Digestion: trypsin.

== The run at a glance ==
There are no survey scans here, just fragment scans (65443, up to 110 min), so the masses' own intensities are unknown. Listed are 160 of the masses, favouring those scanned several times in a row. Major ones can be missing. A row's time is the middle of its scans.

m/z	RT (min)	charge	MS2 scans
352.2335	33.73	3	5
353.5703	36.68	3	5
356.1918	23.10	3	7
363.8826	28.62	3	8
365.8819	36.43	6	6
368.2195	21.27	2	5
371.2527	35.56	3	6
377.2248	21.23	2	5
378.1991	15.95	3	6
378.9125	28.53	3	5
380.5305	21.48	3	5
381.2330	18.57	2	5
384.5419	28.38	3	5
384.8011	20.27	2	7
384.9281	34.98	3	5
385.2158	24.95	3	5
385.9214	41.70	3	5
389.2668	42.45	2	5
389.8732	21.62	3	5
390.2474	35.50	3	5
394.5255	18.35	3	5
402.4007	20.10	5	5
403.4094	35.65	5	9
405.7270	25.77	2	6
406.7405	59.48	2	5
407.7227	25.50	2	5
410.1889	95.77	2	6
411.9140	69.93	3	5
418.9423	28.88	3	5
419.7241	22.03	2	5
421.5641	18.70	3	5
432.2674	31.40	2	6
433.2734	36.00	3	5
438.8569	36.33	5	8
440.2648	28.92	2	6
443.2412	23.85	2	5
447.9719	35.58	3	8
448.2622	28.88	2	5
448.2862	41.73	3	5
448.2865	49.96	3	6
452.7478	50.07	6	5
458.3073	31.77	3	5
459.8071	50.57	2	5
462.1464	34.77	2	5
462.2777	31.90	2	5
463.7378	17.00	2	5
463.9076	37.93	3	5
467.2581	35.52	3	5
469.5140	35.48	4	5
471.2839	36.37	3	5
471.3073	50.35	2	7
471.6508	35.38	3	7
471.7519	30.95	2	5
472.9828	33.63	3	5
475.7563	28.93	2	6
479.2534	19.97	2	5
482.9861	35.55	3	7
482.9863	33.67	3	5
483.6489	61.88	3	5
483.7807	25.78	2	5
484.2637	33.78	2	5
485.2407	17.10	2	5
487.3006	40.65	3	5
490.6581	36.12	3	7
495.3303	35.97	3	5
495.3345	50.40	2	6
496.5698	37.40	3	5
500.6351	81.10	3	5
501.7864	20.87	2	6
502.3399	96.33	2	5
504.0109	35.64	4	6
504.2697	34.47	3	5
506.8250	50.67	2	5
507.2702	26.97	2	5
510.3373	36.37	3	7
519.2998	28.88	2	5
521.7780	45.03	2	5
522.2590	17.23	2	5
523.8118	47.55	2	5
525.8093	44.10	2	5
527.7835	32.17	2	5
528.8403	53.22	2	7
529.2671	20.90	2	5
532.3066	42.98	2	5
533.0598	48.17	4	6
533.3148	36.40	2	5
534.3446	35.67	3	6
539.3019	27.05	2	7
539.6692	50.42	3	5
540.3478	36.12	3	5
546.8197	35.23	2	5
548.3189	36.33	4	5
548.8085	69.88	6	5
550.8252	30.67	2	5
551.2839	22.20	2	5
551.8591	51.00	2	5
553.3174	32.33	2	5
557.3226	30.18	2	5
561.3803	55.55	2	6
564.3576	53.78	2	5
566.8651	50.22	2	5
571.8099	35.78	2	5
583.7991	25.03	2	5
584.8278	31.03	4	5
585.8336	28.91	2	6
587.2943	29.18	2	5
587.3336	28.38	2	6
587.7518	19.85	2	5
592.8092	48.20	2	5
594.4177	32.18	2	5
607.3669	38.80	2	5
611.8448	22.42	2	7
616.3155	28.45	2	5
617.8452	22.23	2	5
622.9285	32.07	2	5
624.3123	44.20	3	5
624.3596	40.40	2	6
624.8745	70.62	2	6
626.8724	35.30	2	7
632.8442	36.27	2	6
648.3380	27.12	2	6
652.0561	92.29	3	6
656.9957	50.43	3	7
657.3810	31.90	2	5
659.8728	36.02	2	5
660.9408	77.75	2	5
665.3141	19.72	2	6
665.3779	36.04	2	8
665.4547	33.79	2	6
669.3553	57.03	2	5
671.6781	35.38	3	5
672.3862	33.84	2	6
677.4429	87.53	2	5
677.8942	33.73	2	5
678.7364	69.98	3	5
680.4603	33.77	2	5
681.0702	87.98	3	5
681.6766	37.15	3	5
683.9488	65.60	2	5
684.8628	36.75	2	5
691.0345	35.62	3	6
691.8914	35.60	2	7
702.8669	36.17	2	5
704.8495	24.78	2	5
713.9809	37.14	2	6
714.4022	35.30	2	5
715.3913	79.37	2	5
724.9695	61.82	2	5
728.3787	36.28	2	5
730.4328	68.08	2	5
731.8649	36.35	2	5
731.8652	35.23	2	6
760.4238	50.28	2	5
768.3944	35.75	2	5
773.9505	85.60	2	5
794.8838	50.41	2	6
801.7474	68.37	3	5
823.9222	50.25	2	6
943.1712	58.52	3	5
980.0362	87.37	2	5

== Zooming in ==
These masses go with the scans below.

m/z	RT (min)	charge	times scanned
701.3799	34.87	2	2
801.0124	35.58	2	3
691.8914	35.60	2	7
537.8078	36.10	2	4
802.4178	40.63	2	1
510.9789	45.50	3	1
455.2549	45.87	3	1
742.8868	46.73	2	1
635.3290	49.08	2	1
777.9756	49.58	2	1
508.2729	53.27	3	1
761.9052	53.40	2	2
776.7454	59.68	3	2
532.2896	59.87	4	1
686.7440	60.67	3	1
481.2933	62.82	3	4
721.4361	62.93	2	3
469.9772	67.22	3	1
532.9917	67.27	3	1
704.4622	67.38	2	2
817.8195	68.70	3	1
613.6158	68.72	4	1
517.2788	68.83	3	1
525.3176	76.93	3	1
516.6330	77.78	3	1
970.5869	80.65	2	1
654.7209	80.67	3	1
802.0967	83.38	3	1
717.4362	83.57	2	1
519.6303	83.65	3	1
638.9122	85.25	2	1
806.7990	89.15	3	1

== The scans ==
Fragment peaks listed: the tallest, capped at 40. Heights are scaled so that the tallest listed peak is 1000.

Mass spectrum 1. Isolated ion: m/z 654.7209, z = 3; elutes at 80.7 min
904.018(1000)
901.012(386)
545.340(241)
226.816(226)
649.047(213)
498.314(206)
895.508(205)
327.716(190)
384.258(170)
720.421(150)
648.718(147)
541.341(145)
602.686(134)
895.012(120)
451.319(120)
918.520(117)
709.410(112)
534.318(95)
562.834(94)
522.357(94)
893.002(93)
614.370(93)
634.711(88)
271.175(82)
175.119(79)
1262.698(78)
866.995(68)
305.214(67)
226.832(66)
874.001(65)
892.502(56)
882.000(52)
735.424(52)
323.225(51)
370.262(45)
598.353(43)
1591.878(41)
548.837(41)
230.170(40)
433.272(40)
Fragment matches:
175.12 y1
305.21 tag ion
545.34 y5
614.37 y8²⁺
648.72 precursor-H2O³⁺
649.05 precursor-NH3³⁺
709.41 b7²⁺
735.42 b4
ID: [TMTpro]-SLTEIK[TMTpro]DVLASR with a sodium ion in place of a proton (+21.982 Da); the site is not settled 0.40; or something else 0.60

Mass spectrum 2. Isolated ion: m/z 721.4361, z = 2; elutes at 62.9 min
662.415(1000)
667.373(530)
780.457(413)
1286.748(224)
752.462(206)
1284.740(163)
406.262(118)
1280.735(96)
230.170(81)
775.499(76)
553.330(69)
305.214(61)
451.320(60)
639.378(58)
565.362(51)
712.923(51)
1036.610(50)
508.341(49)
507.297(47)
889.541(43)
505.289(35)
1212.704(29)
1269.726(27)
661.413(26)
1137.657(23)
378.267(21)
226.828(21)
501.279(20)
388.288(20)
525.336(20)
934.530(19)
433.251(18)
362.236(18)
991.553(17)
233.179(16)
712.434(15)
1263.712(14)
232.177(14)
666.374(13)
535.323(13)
Fragment matches:
305.21 tag ion
378.27 a1
406.26 b1
451.32 y1
508.34 y2
525.34 a2
535.32 b2-H2O
553.33 b2
565.36 y3
639.38 a3
662.42 y4
667.37 b3
712.43 precursor-H2O²⁺
712.92 precursor-NH3²⁺
752.46 a4
775.50 y5
780.46 b4
889.54 y6
934.53 b6
991.55 b7
1036.61 y7
ID: [TMTpro]-TFNIPGGK[TMTpro] 0.99

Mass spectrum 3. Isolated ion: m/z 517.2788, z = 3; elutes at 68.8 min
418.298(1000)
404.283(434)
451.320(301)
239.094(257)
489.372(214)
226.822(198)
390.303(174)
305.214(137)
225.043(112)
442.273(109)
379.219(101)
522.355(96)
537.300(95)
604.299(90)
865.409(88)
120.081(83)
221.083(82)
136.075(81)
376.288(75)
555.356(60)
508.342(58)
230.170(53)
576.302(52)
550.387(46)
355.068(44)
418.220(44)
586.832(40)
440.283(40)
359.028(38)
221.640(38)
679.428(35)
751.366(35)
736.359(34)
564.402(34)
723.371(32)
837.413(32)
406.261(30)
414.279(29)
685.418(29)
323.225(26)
Fragment matches:
120.08 immonium F
136.08 immonium Y
305.21 tag ion
418.22 b3
451.32 y1
522.36 y2
576.30 a4
604.30 b4
685.42 y3
723.37 a5
751.37 b5
837.41 a6
865.41 b6
ID: RFNWFNYAK[TMTpro] 0.99

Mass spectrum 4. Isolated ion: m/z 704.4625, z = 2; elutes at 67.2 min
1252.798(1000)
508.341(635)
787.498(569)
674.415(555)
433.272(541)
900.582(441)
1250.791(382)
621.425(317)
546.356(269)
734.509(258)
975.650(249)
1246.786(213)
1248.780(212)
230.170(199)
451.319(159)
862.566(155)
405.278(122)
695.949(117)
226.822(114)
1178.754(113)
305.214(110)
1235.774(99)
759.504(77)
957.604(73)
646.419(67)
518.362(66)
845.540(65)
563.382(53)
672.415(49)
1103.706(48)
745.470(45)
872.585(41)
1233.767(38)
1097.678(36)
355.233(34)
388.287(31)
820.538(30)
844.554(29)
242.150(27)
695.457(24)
Fragment matches:
242.15 internal-LQ
305.21 tag ion
355.23 internal-LQL
405.28 a1
433.27 b1
451.32 y1
508.34 y2
518.36 a2
546.36 b2
621.43 y3
646.42 a3
674.42 b3
695.46 precursor-H2O²⁺
695.95 precursor-NH3²⁺
734.51 y4
759.50 a4
787.50 b4
845.54 y5-NH3
862.57 y5
872.59 a5
900.58 b5
957.60 b6
975.65 y6
ID: [TMTpro]-QLQLIGK[TMTpro] 0.99

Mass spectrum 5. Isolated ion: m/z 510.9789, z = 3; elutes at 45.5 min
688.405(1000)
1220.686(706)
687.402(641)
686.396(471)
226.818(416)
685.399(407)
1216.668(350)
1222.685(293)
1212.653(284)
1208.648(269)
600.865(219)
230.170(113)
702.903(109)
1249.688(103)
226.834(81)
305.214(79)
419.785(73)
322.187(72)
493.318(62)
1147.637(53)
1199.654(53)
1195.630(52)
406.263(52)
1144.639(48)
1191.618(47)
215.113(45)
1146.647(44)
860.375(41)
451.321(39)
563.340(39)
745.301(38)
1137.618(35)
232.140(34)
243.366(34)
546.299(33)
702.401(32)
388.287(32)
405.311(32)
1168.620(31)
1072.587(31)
Fragment matches:
215.11 y2-NH3
232.14 y2
305.21 tag ion
406.26 b1
419.79 b2²⁺
493.32 b3²⁺
546.30 y5
563.34 y7²⁺
600.87 b5²⁺
ID: [TMTpro]-TK[TMTpro]FTNVGR 0.90

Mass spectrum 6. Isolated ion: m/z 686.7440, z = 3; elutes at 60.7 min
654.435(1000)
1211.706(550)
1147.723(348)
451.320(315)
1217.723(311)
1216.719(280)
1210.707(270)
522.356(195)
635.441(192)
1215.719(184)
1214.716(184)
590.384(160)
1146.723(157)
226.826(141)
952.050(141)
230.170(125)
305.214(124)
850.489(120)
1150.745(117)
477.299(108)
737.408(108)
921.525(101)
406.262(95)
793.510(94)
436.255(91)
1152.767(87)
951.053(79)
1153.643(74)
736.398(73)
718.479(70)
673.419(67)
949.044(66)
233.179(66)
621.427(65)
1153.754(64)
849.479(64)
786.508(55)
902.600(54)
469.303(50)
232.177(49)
Fragment matches: none made
ID: no peptide assigned

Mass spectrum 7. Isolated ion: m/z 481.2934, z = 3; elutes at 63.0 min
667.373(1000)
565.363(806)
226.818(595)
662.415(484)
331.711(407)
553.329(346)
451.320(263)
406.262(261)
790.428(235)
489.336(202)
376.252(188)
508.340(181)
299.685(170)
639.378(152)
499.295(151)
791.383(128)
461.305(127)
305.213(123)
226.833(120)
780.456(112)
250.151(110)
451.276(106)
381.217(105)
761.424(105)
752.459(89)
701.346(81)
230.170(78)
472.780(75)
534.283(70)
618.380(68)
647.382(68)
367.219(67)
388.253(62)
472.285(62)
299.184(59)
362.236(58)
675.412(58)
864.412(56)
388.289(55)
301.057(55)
The same neutral mass as scan 2, at another charge and at about the same time. Recurring here: scan 2's b1, b2, b3, b4, y1, y2, y3 and y4.
Fragment matches:
305.21 tag ion
331.71 y4²⁺
388.25 y5²⁺
406.26 b1
451.32 y1
508.34 y2
553.33 b2
565.36 y3
639.38 a3
662.42 y4
667.37 b3
752.46 a4
780.46 b4
ID: [TMTpro]-TFNIPGGK[TMTpro] 0.99

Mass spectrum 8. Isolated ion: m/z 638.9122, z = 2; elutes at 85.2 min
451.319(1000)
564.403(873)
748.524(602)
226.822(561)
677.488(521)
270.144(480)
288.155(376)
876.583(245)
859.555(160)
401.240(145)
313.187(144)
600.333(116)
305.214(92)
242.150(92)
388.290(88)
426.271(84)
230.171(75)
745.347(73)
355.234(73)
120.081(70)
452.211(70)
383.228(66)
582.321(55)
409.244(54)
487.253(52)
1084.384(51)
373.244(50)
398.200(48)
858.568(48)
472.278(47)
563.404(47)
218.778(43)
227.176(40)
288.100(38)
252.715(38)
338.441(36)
Fragment matches:
227.18 internal-LI
242.15 internal-IQ
270.14 b3-H2O
288.16 b3
305.21 tag ion
313.19 internal-IQA
355.23 internal-LIQ
373.24 a4
383.23 b4-H2O
401.24 b4
426.27 internal-LIQA
451.32 y1
564.40 y2
582.32 b6-H2O
600.33 b6
677.49 y3
748.52 y4
859.56 y5-NH3
876.58 y5
ID: SSLIQALLK[TMTpro] 0.99

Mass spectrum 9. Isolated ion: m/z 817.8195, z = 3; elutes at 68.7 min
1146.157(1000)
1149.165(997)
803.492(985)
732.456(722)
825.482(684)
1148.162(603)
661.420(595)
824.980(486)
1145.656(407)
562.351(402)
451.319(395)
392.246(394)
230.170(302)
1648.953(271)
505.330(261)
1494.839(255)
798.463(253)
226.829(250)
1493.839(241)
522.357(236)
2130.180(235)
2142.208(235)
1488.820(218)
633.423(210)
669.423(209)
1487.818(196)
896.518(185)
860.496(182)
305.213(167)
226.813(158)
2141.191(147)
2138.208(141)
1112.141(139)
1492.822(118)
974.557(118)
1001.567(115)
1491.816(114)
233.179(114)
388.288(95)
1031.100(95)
Fragment matches:
305.21 tag ion
392.25 b1
451.32 y1
505.33 b2
522.36 y2
562.35 b3
633.42 a4
661.42 b4
669.42 y3
732.46 b5
798.46 y4
803.49 b6
824.98 y9²⁺
825.48 y9²⁺ 13C
860.50 y10²⁺
1648.95 y9
ID: [TMTpro]-SLGVAAPGTYK[TMTpro]EFAK[TMTpro] 0.99

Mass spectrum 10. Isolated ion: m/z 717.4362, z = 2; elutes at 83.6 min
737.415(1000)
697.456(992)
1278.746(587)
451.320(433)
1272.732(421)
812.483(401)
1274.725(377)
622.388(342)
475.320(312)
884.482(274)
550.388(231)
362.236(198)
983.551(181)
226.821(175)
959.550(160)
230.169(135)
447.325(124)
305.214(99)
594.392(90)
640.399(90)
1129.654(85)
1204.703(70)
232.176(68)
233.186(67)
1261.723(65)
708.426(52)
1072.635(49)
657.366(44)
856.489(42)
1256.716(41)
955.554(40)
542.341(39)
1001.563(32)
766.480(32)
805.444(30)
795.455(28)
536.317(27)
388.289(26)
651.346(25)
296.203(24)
Fragment matches:
305.21 tag ion
362.24 b1
447.33 a2
451.32 y1
475.32 b2
550.39 y2
594.39 a3
622.39 b3
697.46 y3
708.43 precursor-H2O²⁺
737.42 b4
795.46 y4-NH3
812.48 y4
856.49 a5
884.48 b5
955.55 a6
959.55 y5
983.55 b6
1072.64 y6
ID: [TMTpro]-GLFN[Deamidated]FVK[TMTpro] 0.99

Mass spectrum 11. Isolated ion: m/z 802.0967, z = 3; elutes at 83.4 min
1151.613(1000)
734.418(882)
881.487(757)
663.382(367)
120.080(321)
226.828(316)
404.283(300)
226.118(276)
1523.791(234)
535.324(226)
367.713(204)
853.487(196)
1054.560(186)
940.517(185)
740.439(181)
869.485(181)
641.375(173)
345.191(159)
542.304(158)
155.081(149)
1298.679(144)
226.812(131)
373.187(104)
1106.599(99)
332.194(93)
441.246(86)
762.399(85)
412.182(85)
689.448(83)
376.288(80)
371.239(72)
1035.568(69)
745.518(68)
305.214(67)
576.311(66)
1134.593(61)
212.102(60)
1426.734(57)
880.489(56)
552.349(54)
Fragment matches:
120.08 immonium F
155.08 internal-PG
212.10 internal-PN
226.12 internal-PGA
305.21 tag ion
371.24 y3
373.19 internal-AFPG
376.29 a1
404.28 b1
412.18 internal-PNAE
535.32 b2
542.30 y5
576.31 y11²⁺
641.38 y6
663.38 b3
734.42 b4
740.44 y7
762.40 y15²⁺
853.49 a5
869.49 y8
881.49 b5
940.52 y9
1035.57 b7
1054.56 y10
1106.60 b8
1134.59 y11-NH3
1151.61 y11
1298.68 y12
1426.73 y14
1523.79 y15
ID: [TMTpro]-VMQAFPGAFPNAEVVGNPVR 0.99

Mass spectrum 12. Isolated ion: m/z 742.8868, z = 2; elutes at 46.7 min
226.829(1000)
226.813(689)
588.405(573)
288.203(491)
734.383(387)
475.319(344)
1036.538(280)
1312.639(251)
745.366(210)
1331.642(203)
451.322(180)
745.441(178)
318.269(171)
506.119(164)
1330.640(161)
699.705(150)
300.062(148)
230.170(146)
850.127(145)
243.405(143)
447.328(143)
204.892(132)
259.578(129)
Fragment matches: none made
ID: unknown

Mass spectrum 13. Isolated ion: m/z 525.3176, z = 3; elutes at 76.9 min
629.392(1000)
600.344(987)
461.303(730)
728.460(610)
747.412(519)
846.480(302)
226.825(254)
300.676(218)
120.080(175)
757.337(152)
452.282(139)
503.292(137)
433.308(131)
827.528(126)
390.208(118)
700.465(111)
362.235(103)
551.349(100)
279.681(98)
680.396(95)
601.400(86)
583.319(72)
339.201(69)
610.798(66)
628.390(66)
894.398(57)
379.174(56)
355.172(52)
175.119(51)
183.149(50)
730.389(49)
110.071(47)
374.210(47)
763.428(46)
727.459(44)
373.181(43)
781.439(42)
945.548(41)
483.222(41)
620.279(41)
Fragment matches:
120.08 immonium F
175.12 y1
300.68 y5²⁺
339.20 internal-PIQ
362.24 b1
373.18 y3-NH3
374.21 y6²⁺
390.21 y3
433.31 a2
461.30 b2
503.29 y4
583.32 y5-NH3
600.34 y5
601.40 a4
629.39 b4
700.47 a5
728.46 b5
730.39 y6-NH3
747.41 y6
827.53 b6
846.48 y7
945.55 y8
ID: [TMTpro]-GVPAVVFPIQSR 0.99
Likely interfering peptide: [TMTpro]-FVETVAALAHHEGMGAR, charge 4, m/z 525.78; its peaks: b2 551.35, y6 620.28, b3 680.40, y7 757.34, b4 781.44, y8 894.40

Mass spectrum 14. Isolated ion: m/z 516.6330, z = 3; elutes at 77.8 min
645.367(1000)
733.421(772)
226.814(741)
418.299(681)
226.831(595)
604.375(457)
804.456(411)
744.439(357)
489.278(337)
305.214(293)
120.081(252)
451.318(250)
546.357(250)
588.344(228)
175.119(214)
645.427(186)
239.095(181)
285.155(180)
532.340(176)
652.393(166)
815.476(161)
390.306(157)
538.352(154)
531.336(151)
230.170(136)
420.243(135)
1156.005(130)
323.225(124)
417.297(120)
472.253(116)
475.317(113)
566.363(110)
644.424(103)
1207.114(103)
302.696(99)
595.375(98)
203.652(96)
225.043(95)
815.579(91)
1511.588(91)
Fragment matches:
175.12 y1
285.16 internal-GVQ
305.21 tag ion
390.31 a1
418.30 b1
472.25 y4-NH3
489.28 y4
588.34 y5
604.38 b2
645.37 y6
733.42 b3
744.44 y7
804.46 b4
815.48 y8
ID: [TMTpro]-LWEAVGVQVSR 0.99

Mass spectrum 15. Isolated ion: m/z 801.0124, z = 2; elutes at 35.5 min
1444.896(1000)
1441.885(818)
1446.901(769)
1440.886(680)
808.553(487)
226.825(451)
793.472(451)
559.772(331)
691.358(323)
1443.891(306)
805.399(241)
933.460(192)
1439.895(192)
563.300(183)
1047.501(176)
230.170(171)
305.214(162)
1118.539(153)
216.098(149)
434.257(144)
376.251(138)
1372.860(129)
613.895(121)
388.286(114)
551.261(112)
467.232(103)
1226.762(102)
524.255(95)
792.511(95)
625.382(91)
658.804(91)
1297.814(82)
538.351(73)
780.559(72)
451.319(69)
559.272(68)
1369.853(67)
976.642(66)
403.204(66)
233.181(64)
Fragment matches:
305.21 tag ion
376.25 b1
451.32 y1
538.35 y2
625.38 y3
780.56 a2
793.47 y5
808.55 b2
976.64 b4
ID: [TMTpro]-AK[TMTpro]PASSK[TMTpro] 0.99

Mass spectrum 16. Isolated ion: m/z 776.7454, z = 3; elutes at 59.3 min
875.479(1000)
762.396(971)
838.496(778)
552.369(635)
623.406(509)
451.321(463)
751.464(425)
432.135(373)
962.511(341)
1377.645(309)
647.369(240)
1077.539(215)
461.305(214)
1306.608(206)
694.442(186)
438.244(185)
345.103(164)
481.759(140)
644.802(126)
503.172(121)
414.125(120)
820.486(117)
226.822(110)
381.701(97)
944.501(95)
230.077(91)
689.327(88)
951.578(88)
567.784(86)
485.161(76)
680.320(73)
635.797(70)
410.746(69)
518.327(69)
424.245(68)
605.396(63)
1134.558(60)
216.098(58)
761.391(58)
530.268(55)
Fragment matches:
216.10 internal-SGA
230.08 internal-DGG
345.10 internal-DGGN[Deamidated]
410.75 y6-H2O²⁺
451.32 y1
461.31 b2
518.33 b3
552.37 y2
605.40 y3-H2O
623.41 y3
647.37 b4
694.44 y4
751.46 y5
762.40 b5
820.49 y6-H2O
838.50 y6
875.48 b6
944.50 b7-H2O
951.58 y7
962.51 b7
1077.54 b8
1134.56 b9
1306.61 b11
1377.65 b12
ID: [TMTpro]-GVGEDISDGGN[Deamidated]AISGAATK[TMTpro] 0.98

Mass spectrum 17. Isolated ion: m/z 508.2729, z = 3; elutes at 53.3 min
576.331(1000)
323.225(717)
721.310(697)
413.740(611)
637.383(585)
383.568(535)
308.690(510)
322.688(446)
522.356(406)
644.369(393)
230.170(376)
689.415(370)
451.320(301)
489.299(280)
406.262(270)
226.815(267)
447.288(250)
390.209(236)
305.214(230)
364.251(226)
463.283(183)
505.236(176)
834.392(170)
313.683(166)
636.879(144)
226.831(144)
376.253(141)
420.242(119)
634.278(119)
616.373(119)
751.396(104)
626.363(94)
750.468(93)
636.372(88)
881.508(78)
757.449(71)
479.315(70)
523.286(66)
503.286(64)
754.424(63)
Fragment matches:
305.21 tag ion
376.25 b1
390.21 y3
447.29 b2
505.24 y4
576.33 b3
634.28 y5
689.42 b4
721.31 y6
834.39 y7
ID: [TMTpro]-AAEILSEDSQR 0.99

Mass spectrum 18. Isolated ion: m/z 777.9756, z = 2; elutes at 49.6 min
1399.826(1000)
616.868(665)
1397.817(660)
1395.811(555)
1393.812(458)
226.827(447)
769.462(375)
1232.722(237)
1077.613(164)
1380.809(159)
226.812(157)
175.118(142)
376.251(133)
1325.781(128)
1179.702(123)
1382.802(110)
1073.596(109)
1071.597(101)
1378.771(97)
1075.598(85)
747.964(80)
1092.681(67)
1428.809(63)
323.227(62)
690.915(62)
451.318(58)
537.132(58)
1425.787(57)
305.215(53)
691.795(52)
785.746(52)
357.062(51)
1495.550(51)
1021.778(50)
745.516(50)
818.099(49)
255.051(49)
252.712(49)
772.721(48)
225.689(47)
Fragment matches: none made
ID: no confident match

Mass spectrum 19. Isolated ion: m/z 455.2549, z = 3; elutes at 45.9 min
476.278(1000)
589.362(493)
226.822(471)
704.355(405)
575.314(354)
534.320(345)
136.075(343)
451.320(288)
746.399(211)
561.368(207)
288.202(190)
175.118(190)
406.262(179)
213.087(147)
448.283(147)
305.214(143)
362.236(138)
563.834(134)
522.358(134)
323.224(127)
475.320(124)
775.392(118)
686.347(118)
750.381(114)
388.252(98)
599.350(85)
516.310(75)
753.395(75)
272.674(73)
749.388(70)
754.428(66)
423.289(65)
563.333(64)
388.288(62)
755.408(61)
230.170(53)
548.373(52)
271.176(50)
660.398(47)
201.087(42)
Fragment matches:
175.12 y1
201.09 internal-AE
271.18 y2-NH3
288.20 y2
305.21 tag ion
362.24 b1
448.28 a2
476.28 b2
561.37 a3
575.31 y5
589.36 b3
660.40 b4
686.35 y6-H2O
704.36 y6
775.39 y7
ID: [TMTpro]-GNIAEGTELR 0.99

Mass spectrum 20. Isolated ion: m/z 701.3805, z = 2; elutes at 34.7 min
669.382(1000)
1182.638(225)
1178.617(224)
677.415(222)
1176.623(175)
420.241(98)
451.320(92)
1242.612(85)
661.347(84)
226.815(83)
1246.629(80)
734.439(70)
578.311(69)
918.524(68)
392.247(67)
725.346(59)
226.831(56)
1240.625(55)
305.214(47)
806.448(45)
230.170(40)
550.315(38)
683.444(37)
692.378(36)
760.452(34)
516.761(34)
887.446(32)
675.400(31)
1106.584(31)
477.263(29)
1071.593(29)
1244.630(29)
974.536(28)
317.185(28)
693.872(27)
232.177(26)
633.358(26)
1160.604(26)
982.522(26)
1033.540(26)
Fragment matches:
305.21 tag ion
392.25 a1
420.24 b1
451.32 y1
477.26 b2
550.32 a3
578.31 b3
661.35 b4-CH4SO
669.38 precursor-CH4SO²⁺
677.42 y3
692.38 precursor-H2O²⁺
725.35 b4
760.45 y4-CH4SO
806.45 y4-H2O
887.45 b6-CH4SO
918.52 y6-CH4SO
982.52 y6
ID: [TMTpro]-DGTM[Oxidation]PEK[TMTpro] 0.99

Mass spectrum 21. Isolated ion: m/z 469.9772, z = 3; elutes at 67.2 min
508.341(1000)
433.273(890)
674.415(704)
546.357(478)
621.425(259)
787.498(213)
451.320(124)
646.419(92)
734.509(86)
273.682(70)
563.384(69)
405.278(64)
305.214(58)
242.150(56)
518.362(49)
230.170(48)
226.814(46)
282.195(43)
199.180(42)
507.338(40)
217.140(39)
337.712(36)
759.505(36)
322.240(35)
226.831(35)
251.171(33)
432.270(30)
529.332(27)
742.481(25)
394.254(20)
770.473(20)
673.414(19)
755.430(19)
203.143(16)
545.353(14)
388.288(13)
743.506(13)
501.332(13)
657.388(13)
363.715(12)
Same neutral mass as scan 4, at another charge and at about the same time. Recurring here: scan 4's b1, b2, b3, b4, y1, y2, y3 and y4.
Fragment matches:
242.15 internal-LQ
305.21 tag ion
405.28 a1
433.27 b1
451.32 y1
508.34 y2
518.36 a2
529.33 b2-NH3
546.36 b2
621.43 y3
646.42 a3
657.39 b3-NH3
674.42 b3
734.51 y4
759.51 a4
770.47 b4-NH3
787.50 b4
ID: [TMTpro]-QLQLIGK[TMTpro] 0.99

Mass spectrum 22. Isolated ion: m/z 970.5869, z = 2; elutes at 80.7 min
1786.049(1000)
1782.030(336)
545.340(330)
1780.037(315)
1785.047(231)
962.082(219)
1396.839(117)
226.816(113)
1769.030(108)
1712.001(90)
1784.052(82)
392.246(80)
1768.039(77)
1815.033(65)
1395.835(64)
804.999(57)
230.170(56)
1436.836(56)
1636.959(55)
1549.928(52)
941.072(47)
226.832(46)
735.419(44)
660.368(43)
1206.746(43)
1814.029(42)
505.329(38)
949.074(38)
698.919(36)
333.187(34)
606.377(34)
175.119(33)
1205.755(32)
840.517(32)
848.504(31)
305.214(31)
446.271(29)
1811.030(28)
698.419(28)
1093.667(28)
Fragment matches:
175.12 y1
305.21 tag ion
333.19 y3
392.25 b1
446.27 y4
505.33 b2
545.34 y5
606.38 b3
660.37 y6
698.42 b7²⁺
698.92 b7²⁺ 13C
735.42 b4
848.50 b5
1205.76 y8
1395.84 b7
ID: [TMTpro]-SLTEIK[TMTpro]DVLASR 0.99

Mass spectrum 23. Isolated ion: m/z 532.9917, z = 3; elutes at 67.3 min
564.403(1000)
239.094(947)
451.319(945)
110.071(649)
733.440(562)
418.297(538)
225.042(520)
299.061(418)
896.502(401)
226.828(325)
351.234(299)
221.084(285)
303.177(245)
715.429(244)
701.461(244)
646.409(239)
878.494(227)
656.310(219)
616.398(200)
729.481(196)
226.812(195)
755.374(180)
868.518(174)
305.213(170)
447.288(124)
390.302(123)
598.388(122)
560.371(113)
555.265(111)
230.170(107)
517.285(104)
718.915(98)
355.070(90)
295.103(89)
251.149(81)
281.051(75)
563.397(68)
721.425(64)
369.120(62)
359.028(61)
Fragment matches:
110.07 immonium H
251.15 internal-HL
305.21 tag ion
351.23 y3²⁺
390.30 a1
418.30 b1
451.32 y1
517.29 b6²⁺
564.40 y2
646.41 b3
701.46 y3
715.43 b4-H2O
733.44 b4
878.49 b5-H2O
896.50 b5
ID: [TMTpro]-IDLSYHLK[TMTpro] 0.99
Likely interfering peptide: [TMTpro]-IPTLLVTHDQR, charge 3, m/z 532.98; its peaks: y2 303.18, y4 555.27, b3 616.40, y5 656.31, b4 729.48, y6 755.37

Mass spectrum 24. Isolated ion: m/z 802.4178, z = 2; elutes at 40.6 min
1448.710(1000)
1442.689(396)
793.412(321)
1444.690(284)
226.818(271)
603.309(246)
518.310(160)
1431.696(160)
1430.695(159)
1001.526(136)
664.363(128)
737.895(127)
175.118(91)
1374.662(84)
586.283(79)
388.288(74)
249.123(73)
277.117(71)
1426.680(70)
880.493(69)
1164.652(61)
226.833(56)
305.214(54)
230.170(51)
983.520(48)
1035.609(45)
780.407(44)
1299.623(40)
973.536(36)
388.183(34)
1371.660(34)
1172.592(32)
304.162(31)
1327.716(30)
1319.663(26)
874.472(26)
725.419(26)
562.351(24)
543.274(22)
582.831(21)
Fragment matches:
175.12 y1
249.12 a2
277.12 b2
304.16 y2
305.21 tag ion
388.18 y3-NH3
518.31 y6²⁺
582.83 y7²⁺
586.28 y5-NH3
603.31 y5
664.36 y8²⁺
725.42 internal-YEK[TMTpro]
737.90 y9²⁺
793.41 precursor-H2O²⁺
973.54 a5
983.52 b5-H2O
1001.53 b5
1035.61 y6
1164.65 y7
1327.72 y8
ID: EFYEK[TMTpro]PTTER 0.99

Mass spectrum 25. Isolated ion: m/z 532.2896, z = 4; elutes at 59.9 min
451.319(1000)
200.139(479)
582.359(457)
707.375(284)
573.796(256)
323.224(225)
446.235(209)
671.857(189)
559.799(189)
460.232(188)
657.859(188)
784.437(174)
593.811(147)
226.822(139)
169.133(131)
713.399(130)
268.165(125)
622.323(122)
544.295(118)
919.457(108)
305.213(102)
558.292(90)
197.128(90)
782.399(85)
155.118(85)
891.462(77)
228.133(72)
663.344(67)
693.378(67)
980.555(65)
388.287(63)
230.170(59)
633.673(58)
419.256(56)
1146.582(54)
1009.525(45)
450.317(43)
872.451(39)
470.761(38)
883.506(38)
Fragment matches:
169.13 internal-PV-CO
197.13 internal-PV
268.17 internal-PVA
305.21 tag ion
419.26 b1
451.32 y1
573.80 b7²⁺
582.36 y2
622.32 b8²⁺
663.34 b9-NH3²⁺
671.86 b9²⁺
707.38 b10²⁺
713.40 y3
784.44 y4
883.51 y5
980.56 y6
1009.53 b6
1146.58 b7
ID: [TMTpro]-NIFQSDHPVAMMK[TMTpro] 0.99

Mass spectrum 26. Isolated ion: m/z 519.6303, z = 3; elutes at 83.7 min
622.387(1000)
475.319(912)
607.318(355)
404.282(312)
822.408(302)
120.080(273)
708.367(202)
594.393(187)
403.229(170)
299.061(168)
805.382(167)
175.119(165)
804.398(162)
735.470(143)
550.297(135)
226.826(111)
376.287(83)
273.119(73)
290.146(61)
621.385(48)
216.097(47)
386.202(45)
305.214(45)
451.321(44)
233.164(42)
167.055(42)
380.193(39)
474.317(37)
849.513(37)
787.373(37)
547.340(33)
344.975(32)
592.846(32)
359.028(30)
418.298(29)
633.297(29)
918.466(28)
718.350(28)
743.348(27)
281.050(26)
Fragment matches:
120.08 immonium F
175.12 y1
216.10 internal-NT
273.12 y2-NH3
290.15 y2
305.21 tag ion
376.29 a1
386.20 y3-NH3
403.23 y3
404.28 b1
475.32 b2
550.30 y4
594.39 a3
607.32 y5
622.39 b3
708.37 y6
735.47 b4
804.40 y7-H2O
805.38 y7-NH3
822.41 y7
849.51 b5
918.47 y8-NH3
ID: [TMTpro]-VAFINTGFLDR 0.99

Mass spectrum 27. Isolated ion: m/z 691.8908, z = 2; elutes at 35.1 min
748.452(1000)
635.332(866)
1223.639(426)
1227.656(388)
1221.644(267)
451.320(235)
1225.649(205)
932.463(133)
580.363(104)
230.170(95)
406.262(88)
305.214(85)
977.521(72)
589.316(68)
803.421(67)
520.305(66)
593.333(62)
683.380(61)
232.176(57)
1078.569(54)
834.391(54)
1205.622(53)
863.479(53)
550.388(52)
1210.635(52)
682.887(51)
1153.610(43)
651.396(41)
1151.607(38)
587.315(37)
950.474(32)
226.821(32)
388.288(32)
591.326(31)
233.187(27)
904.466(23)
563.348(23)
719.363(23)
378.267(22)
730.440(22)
Fragment matches:
305.21 tag ion
378.27 a1
406.26 b1
451.32 y1
520.31 b2
580.36 y2
635.33 b3
651.40 y3
682.89 precursor-H2O²⁺
683.38 precursor-NH3²⁺
730.44 y4-H2O
748.45 y4
803.42 b5
863.48 y5
904.47 a6
932.46 b6
977.52 y6
ID: [TMTpro]-TNDPAEK[TMTpro] 0.99

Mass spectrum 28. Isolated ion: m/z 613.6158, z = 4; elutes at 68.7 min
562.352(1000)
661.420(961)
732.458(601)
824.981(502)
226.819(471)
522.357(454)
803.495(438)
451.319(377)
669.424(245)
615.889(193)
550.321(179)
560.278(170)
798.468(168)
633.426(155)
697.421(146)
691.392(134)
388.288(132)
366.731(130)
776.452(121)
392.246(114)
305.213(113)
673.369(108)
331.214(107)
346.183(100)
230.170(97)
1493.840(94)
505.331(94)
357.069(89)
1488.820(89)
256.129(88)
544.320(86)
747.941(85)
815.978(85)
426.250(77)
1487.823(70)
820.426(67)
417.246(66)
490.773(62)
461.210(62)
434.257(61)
Same neutral mass as scan 9, at another charge and at about the same time. Shared peaks include that scan's b4, b5, b6, y1, y2, y3, y4 and y9²⁺.
Fragment matches:
256.13 internal-PGT
305.21 tag ion
392.25 b1
451.32 y1
505.33 b2
522.36 y2
550.32 y9³⁺
562.35 b3
615.89 y5²⁺
633.43 a4
661.42 b4
669.42 y3
697.42 y6²⁺
732.46 b5
747.94 y7²⁺
776.45 y8²⁺
798.47 y4
803.50 b6
815.98 y9-H2O²⁺
824.98 y9²⁺
ID: [TMTpro]-SLGVAAPGTYK[TMTpro]EFAK[TMTpro] 0.99

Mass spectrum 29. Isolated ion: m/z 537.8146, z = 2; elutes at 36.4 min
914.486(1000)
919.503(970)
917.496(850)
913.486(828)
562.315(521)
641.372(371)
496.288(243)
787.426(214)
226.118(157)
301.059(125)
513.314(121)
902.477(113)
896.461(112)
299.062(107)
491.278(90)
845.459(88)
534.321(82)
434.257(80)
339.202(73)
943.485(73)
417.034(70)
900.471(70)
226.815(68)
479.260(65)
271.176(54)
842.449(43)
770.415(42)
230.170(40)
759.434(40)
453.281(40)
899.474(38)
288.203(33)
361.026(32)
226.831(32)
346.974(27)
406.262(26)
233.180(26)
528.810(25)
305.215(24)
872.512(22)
Fragment matches:
226.12 internal-GAP
271.18 y2-NH3
288.20 y2
305.22 tag ion
339.20 internal-PQI
406.26 a1
434.26 b1
491.28 b2
496.29 y4-NH3
513.31 y4
528.81 precursor-H2O²⁺
534.32 a3
562.32 b3
641.37 y6
759.43 a5
787.43 b5
ID: [TMTpro]-EGAPQIR 0.90

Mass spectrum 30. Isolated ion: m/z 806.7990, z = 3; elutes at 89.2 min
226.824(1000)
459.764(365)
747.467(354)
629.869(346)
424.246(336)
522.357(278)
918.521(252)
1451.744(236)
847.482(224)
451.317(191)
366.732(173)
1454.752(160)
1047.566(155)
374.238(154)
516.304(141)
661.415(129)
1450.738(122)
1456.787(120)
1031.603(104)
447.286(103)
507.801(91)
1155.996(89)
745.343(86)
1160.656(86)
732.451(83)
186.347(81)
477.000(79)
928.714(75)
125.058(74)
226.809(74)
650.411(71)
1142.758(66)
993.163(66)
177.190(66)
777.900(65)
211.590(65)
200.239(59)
Fragment matches:
374.24 y4²⁺
447.29 b2
451.32 y1
522.36 y2
650.41 y3
661.42 b4
732.45 b5
747.47 y4
847.48 b6
918.52 b7
1031.60 b8
1047.57 y7
1160.66 y8
ID: [TMTpro]-AATLADAINLLADNPQAK[TMTpro] 0.99

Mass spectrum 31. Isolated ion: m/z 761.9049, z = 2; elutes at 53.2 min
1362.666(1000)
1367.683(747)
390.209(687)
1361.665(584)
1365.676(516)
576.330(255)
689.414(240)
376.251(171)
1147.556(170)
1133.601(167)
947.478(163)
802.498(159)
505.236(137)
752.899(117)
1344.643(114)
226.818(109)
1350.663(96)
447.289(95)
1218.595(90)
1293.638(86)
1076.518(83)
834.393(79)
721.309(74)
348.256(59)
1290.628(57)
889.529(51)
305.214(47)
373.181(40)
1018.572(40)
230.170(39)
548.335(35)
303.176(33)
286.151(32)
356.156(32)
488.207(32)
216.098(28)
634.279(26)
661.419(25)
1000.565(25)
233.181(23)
Same neutral mass as scan 17, in a different charge state and at about the same time. The peaks in common include that scan's b2, b3, b4, y3, y4, y5, y6 and y7.
Fragment matches:
216.10 internal-SQ
286.15 y2-NH3
303.18 y2
305.21 tag ion
348.26 a1
373.18 y3-NH3
376.25 b1
390.21 y3
447.29 b2
488.21 y4-NH3
505.24 y4
548.34 a3
576.33 b3
634.28 y5
661.42 a4
689.41 b4
721.31 y6
752.90 precursor-H2O²⁺
802.50 b5
834.39 y7
889.53 b6
947.48 y8
1000.57 b7-H2O
1018.57 b7
1076.52 y9
1133.60 b8
1147.56 y10
ID: [TMTpro]-AAEILSEDSQR 0.99

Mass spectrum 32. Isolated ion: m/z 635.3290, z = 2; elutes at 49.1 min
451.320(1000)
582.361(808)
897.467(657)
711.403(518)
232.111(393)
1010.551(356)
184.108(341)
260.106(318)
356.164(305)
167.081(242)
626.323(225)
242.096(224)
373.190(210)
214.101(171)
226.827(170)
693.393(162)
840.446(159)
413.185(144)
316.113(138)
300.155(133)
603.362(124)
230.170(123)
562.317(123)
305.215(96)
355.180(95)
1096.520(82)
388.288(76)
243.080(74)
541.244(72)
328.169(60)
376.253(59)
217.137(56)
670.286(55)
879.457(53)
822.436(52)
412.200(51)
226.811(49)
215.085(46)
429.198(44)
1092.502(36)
Fragment matches:
232.11 a2
242.10 b2-H2O
243.08 b2-NH3
260.11 b2
300.16 internal-LGE
305.22 tag ion
316.11 internal-GEE
355.18 b3-H2O
356.16 b3-NH3
373.19 b3
412.20 b4-H2O
413.19 b4-NH3
429.20 internal-LGEE
451.32 y1
541.24 b5-H2O
582.36 y2
626.32 precursor-H2O²⁺
670.29 b6-H2O
693.39 y3-H2O
711.40 y3
822.44 y4-H2O
840.45 y4
879.46 y5-H2O
897.47 y5
1010.55 y6
ID: QMLGEEMK[TMTpro] 0.99

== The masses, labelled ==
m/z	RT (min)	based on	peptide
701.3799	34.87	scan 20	[TMTpro]-DGTM[Oxidation]PEK[TMTpro]
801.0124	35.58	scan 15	[TMTpro]-AK[TMTpro]PASSK[TMTpro]
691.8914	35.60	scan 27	[TMTpro]-TNDPAEK[TMTpro]
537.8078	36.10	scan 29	[TMTpro]-EGAPQIR
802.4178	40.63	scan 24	EFYEK[TMTpro]PTTER
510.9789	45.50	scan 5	[TMTpro]-TK[TMTpro]FTNVGR
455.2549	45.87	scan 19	[TMTpro]-GNIAEGTELR
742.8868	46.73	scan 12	unassigned
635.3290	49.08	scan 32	QMLGEEMK[TMTpro]
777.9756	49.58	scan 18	unassigned
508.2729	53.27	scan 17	[TMTpro]-AAEILSEDSQR
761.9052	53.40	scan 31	[TMTpro]-AAEILSEDSQR
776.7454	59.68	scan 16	[TMTpro]-GVGEDISDGGN[Deamidated]AISGAATK[TMTpro]
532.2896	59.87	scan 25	[TMTpro]-NIFQSDHPVAMMK[TMTpro]
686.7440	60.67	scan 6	unassigned
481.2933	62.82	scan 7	[TMTpro]-TFNIPGGK[TMTpro]
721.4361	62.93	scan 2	[TMTpro]-TFNIPGGK[TMTpro]
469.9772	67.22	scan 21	[TMTpro]-QLQLIGK[TMTpro]
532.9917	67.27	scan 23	[TMTpro]-IDLSYHLK[TMTpro]
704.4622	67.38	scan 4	[TMTpro]-QLQLIGK[TMTpro]
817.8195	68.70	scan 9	[TMTpro]-SLGVAAPGTYK[TMTpro]EFAK[TMTpro]
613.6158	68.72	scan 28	[TMTpro]-SLGVAAPGTYK[TMTpro]EFAK[TMTpro]
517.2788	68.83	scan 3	RFNWFNYAK[TMTpro]
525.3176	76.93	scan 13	[TMTpro]-GVPAVVFPIQSR
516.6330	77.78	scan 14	[TMTpro]-LWEAVGVQVSR
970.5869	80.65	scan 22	[TMTpro]-SLTEIK[TMTpro]DVLASR
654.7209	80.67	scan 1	[TMTpro]-SLTEIK[TMTpro]DVLASR and a sodium ion in place of a proton (+21.982 Da), position not fixed by the fragments (only a guess)
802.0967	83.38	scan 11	[TMTpro]-VMQAFPGAFPNAEVVGNPVR
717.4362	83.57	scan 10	[TMTpro]-GLFN[Deamidated]FVK[TMTpro]
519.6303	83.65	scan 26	[TMTpro]-VAFINTGFLDR
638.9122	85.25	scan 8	SSLIQALLK[TMTpro]
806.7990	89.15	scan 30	[TMTpro]-AATLADAINLLADNPQAK[TMTpro]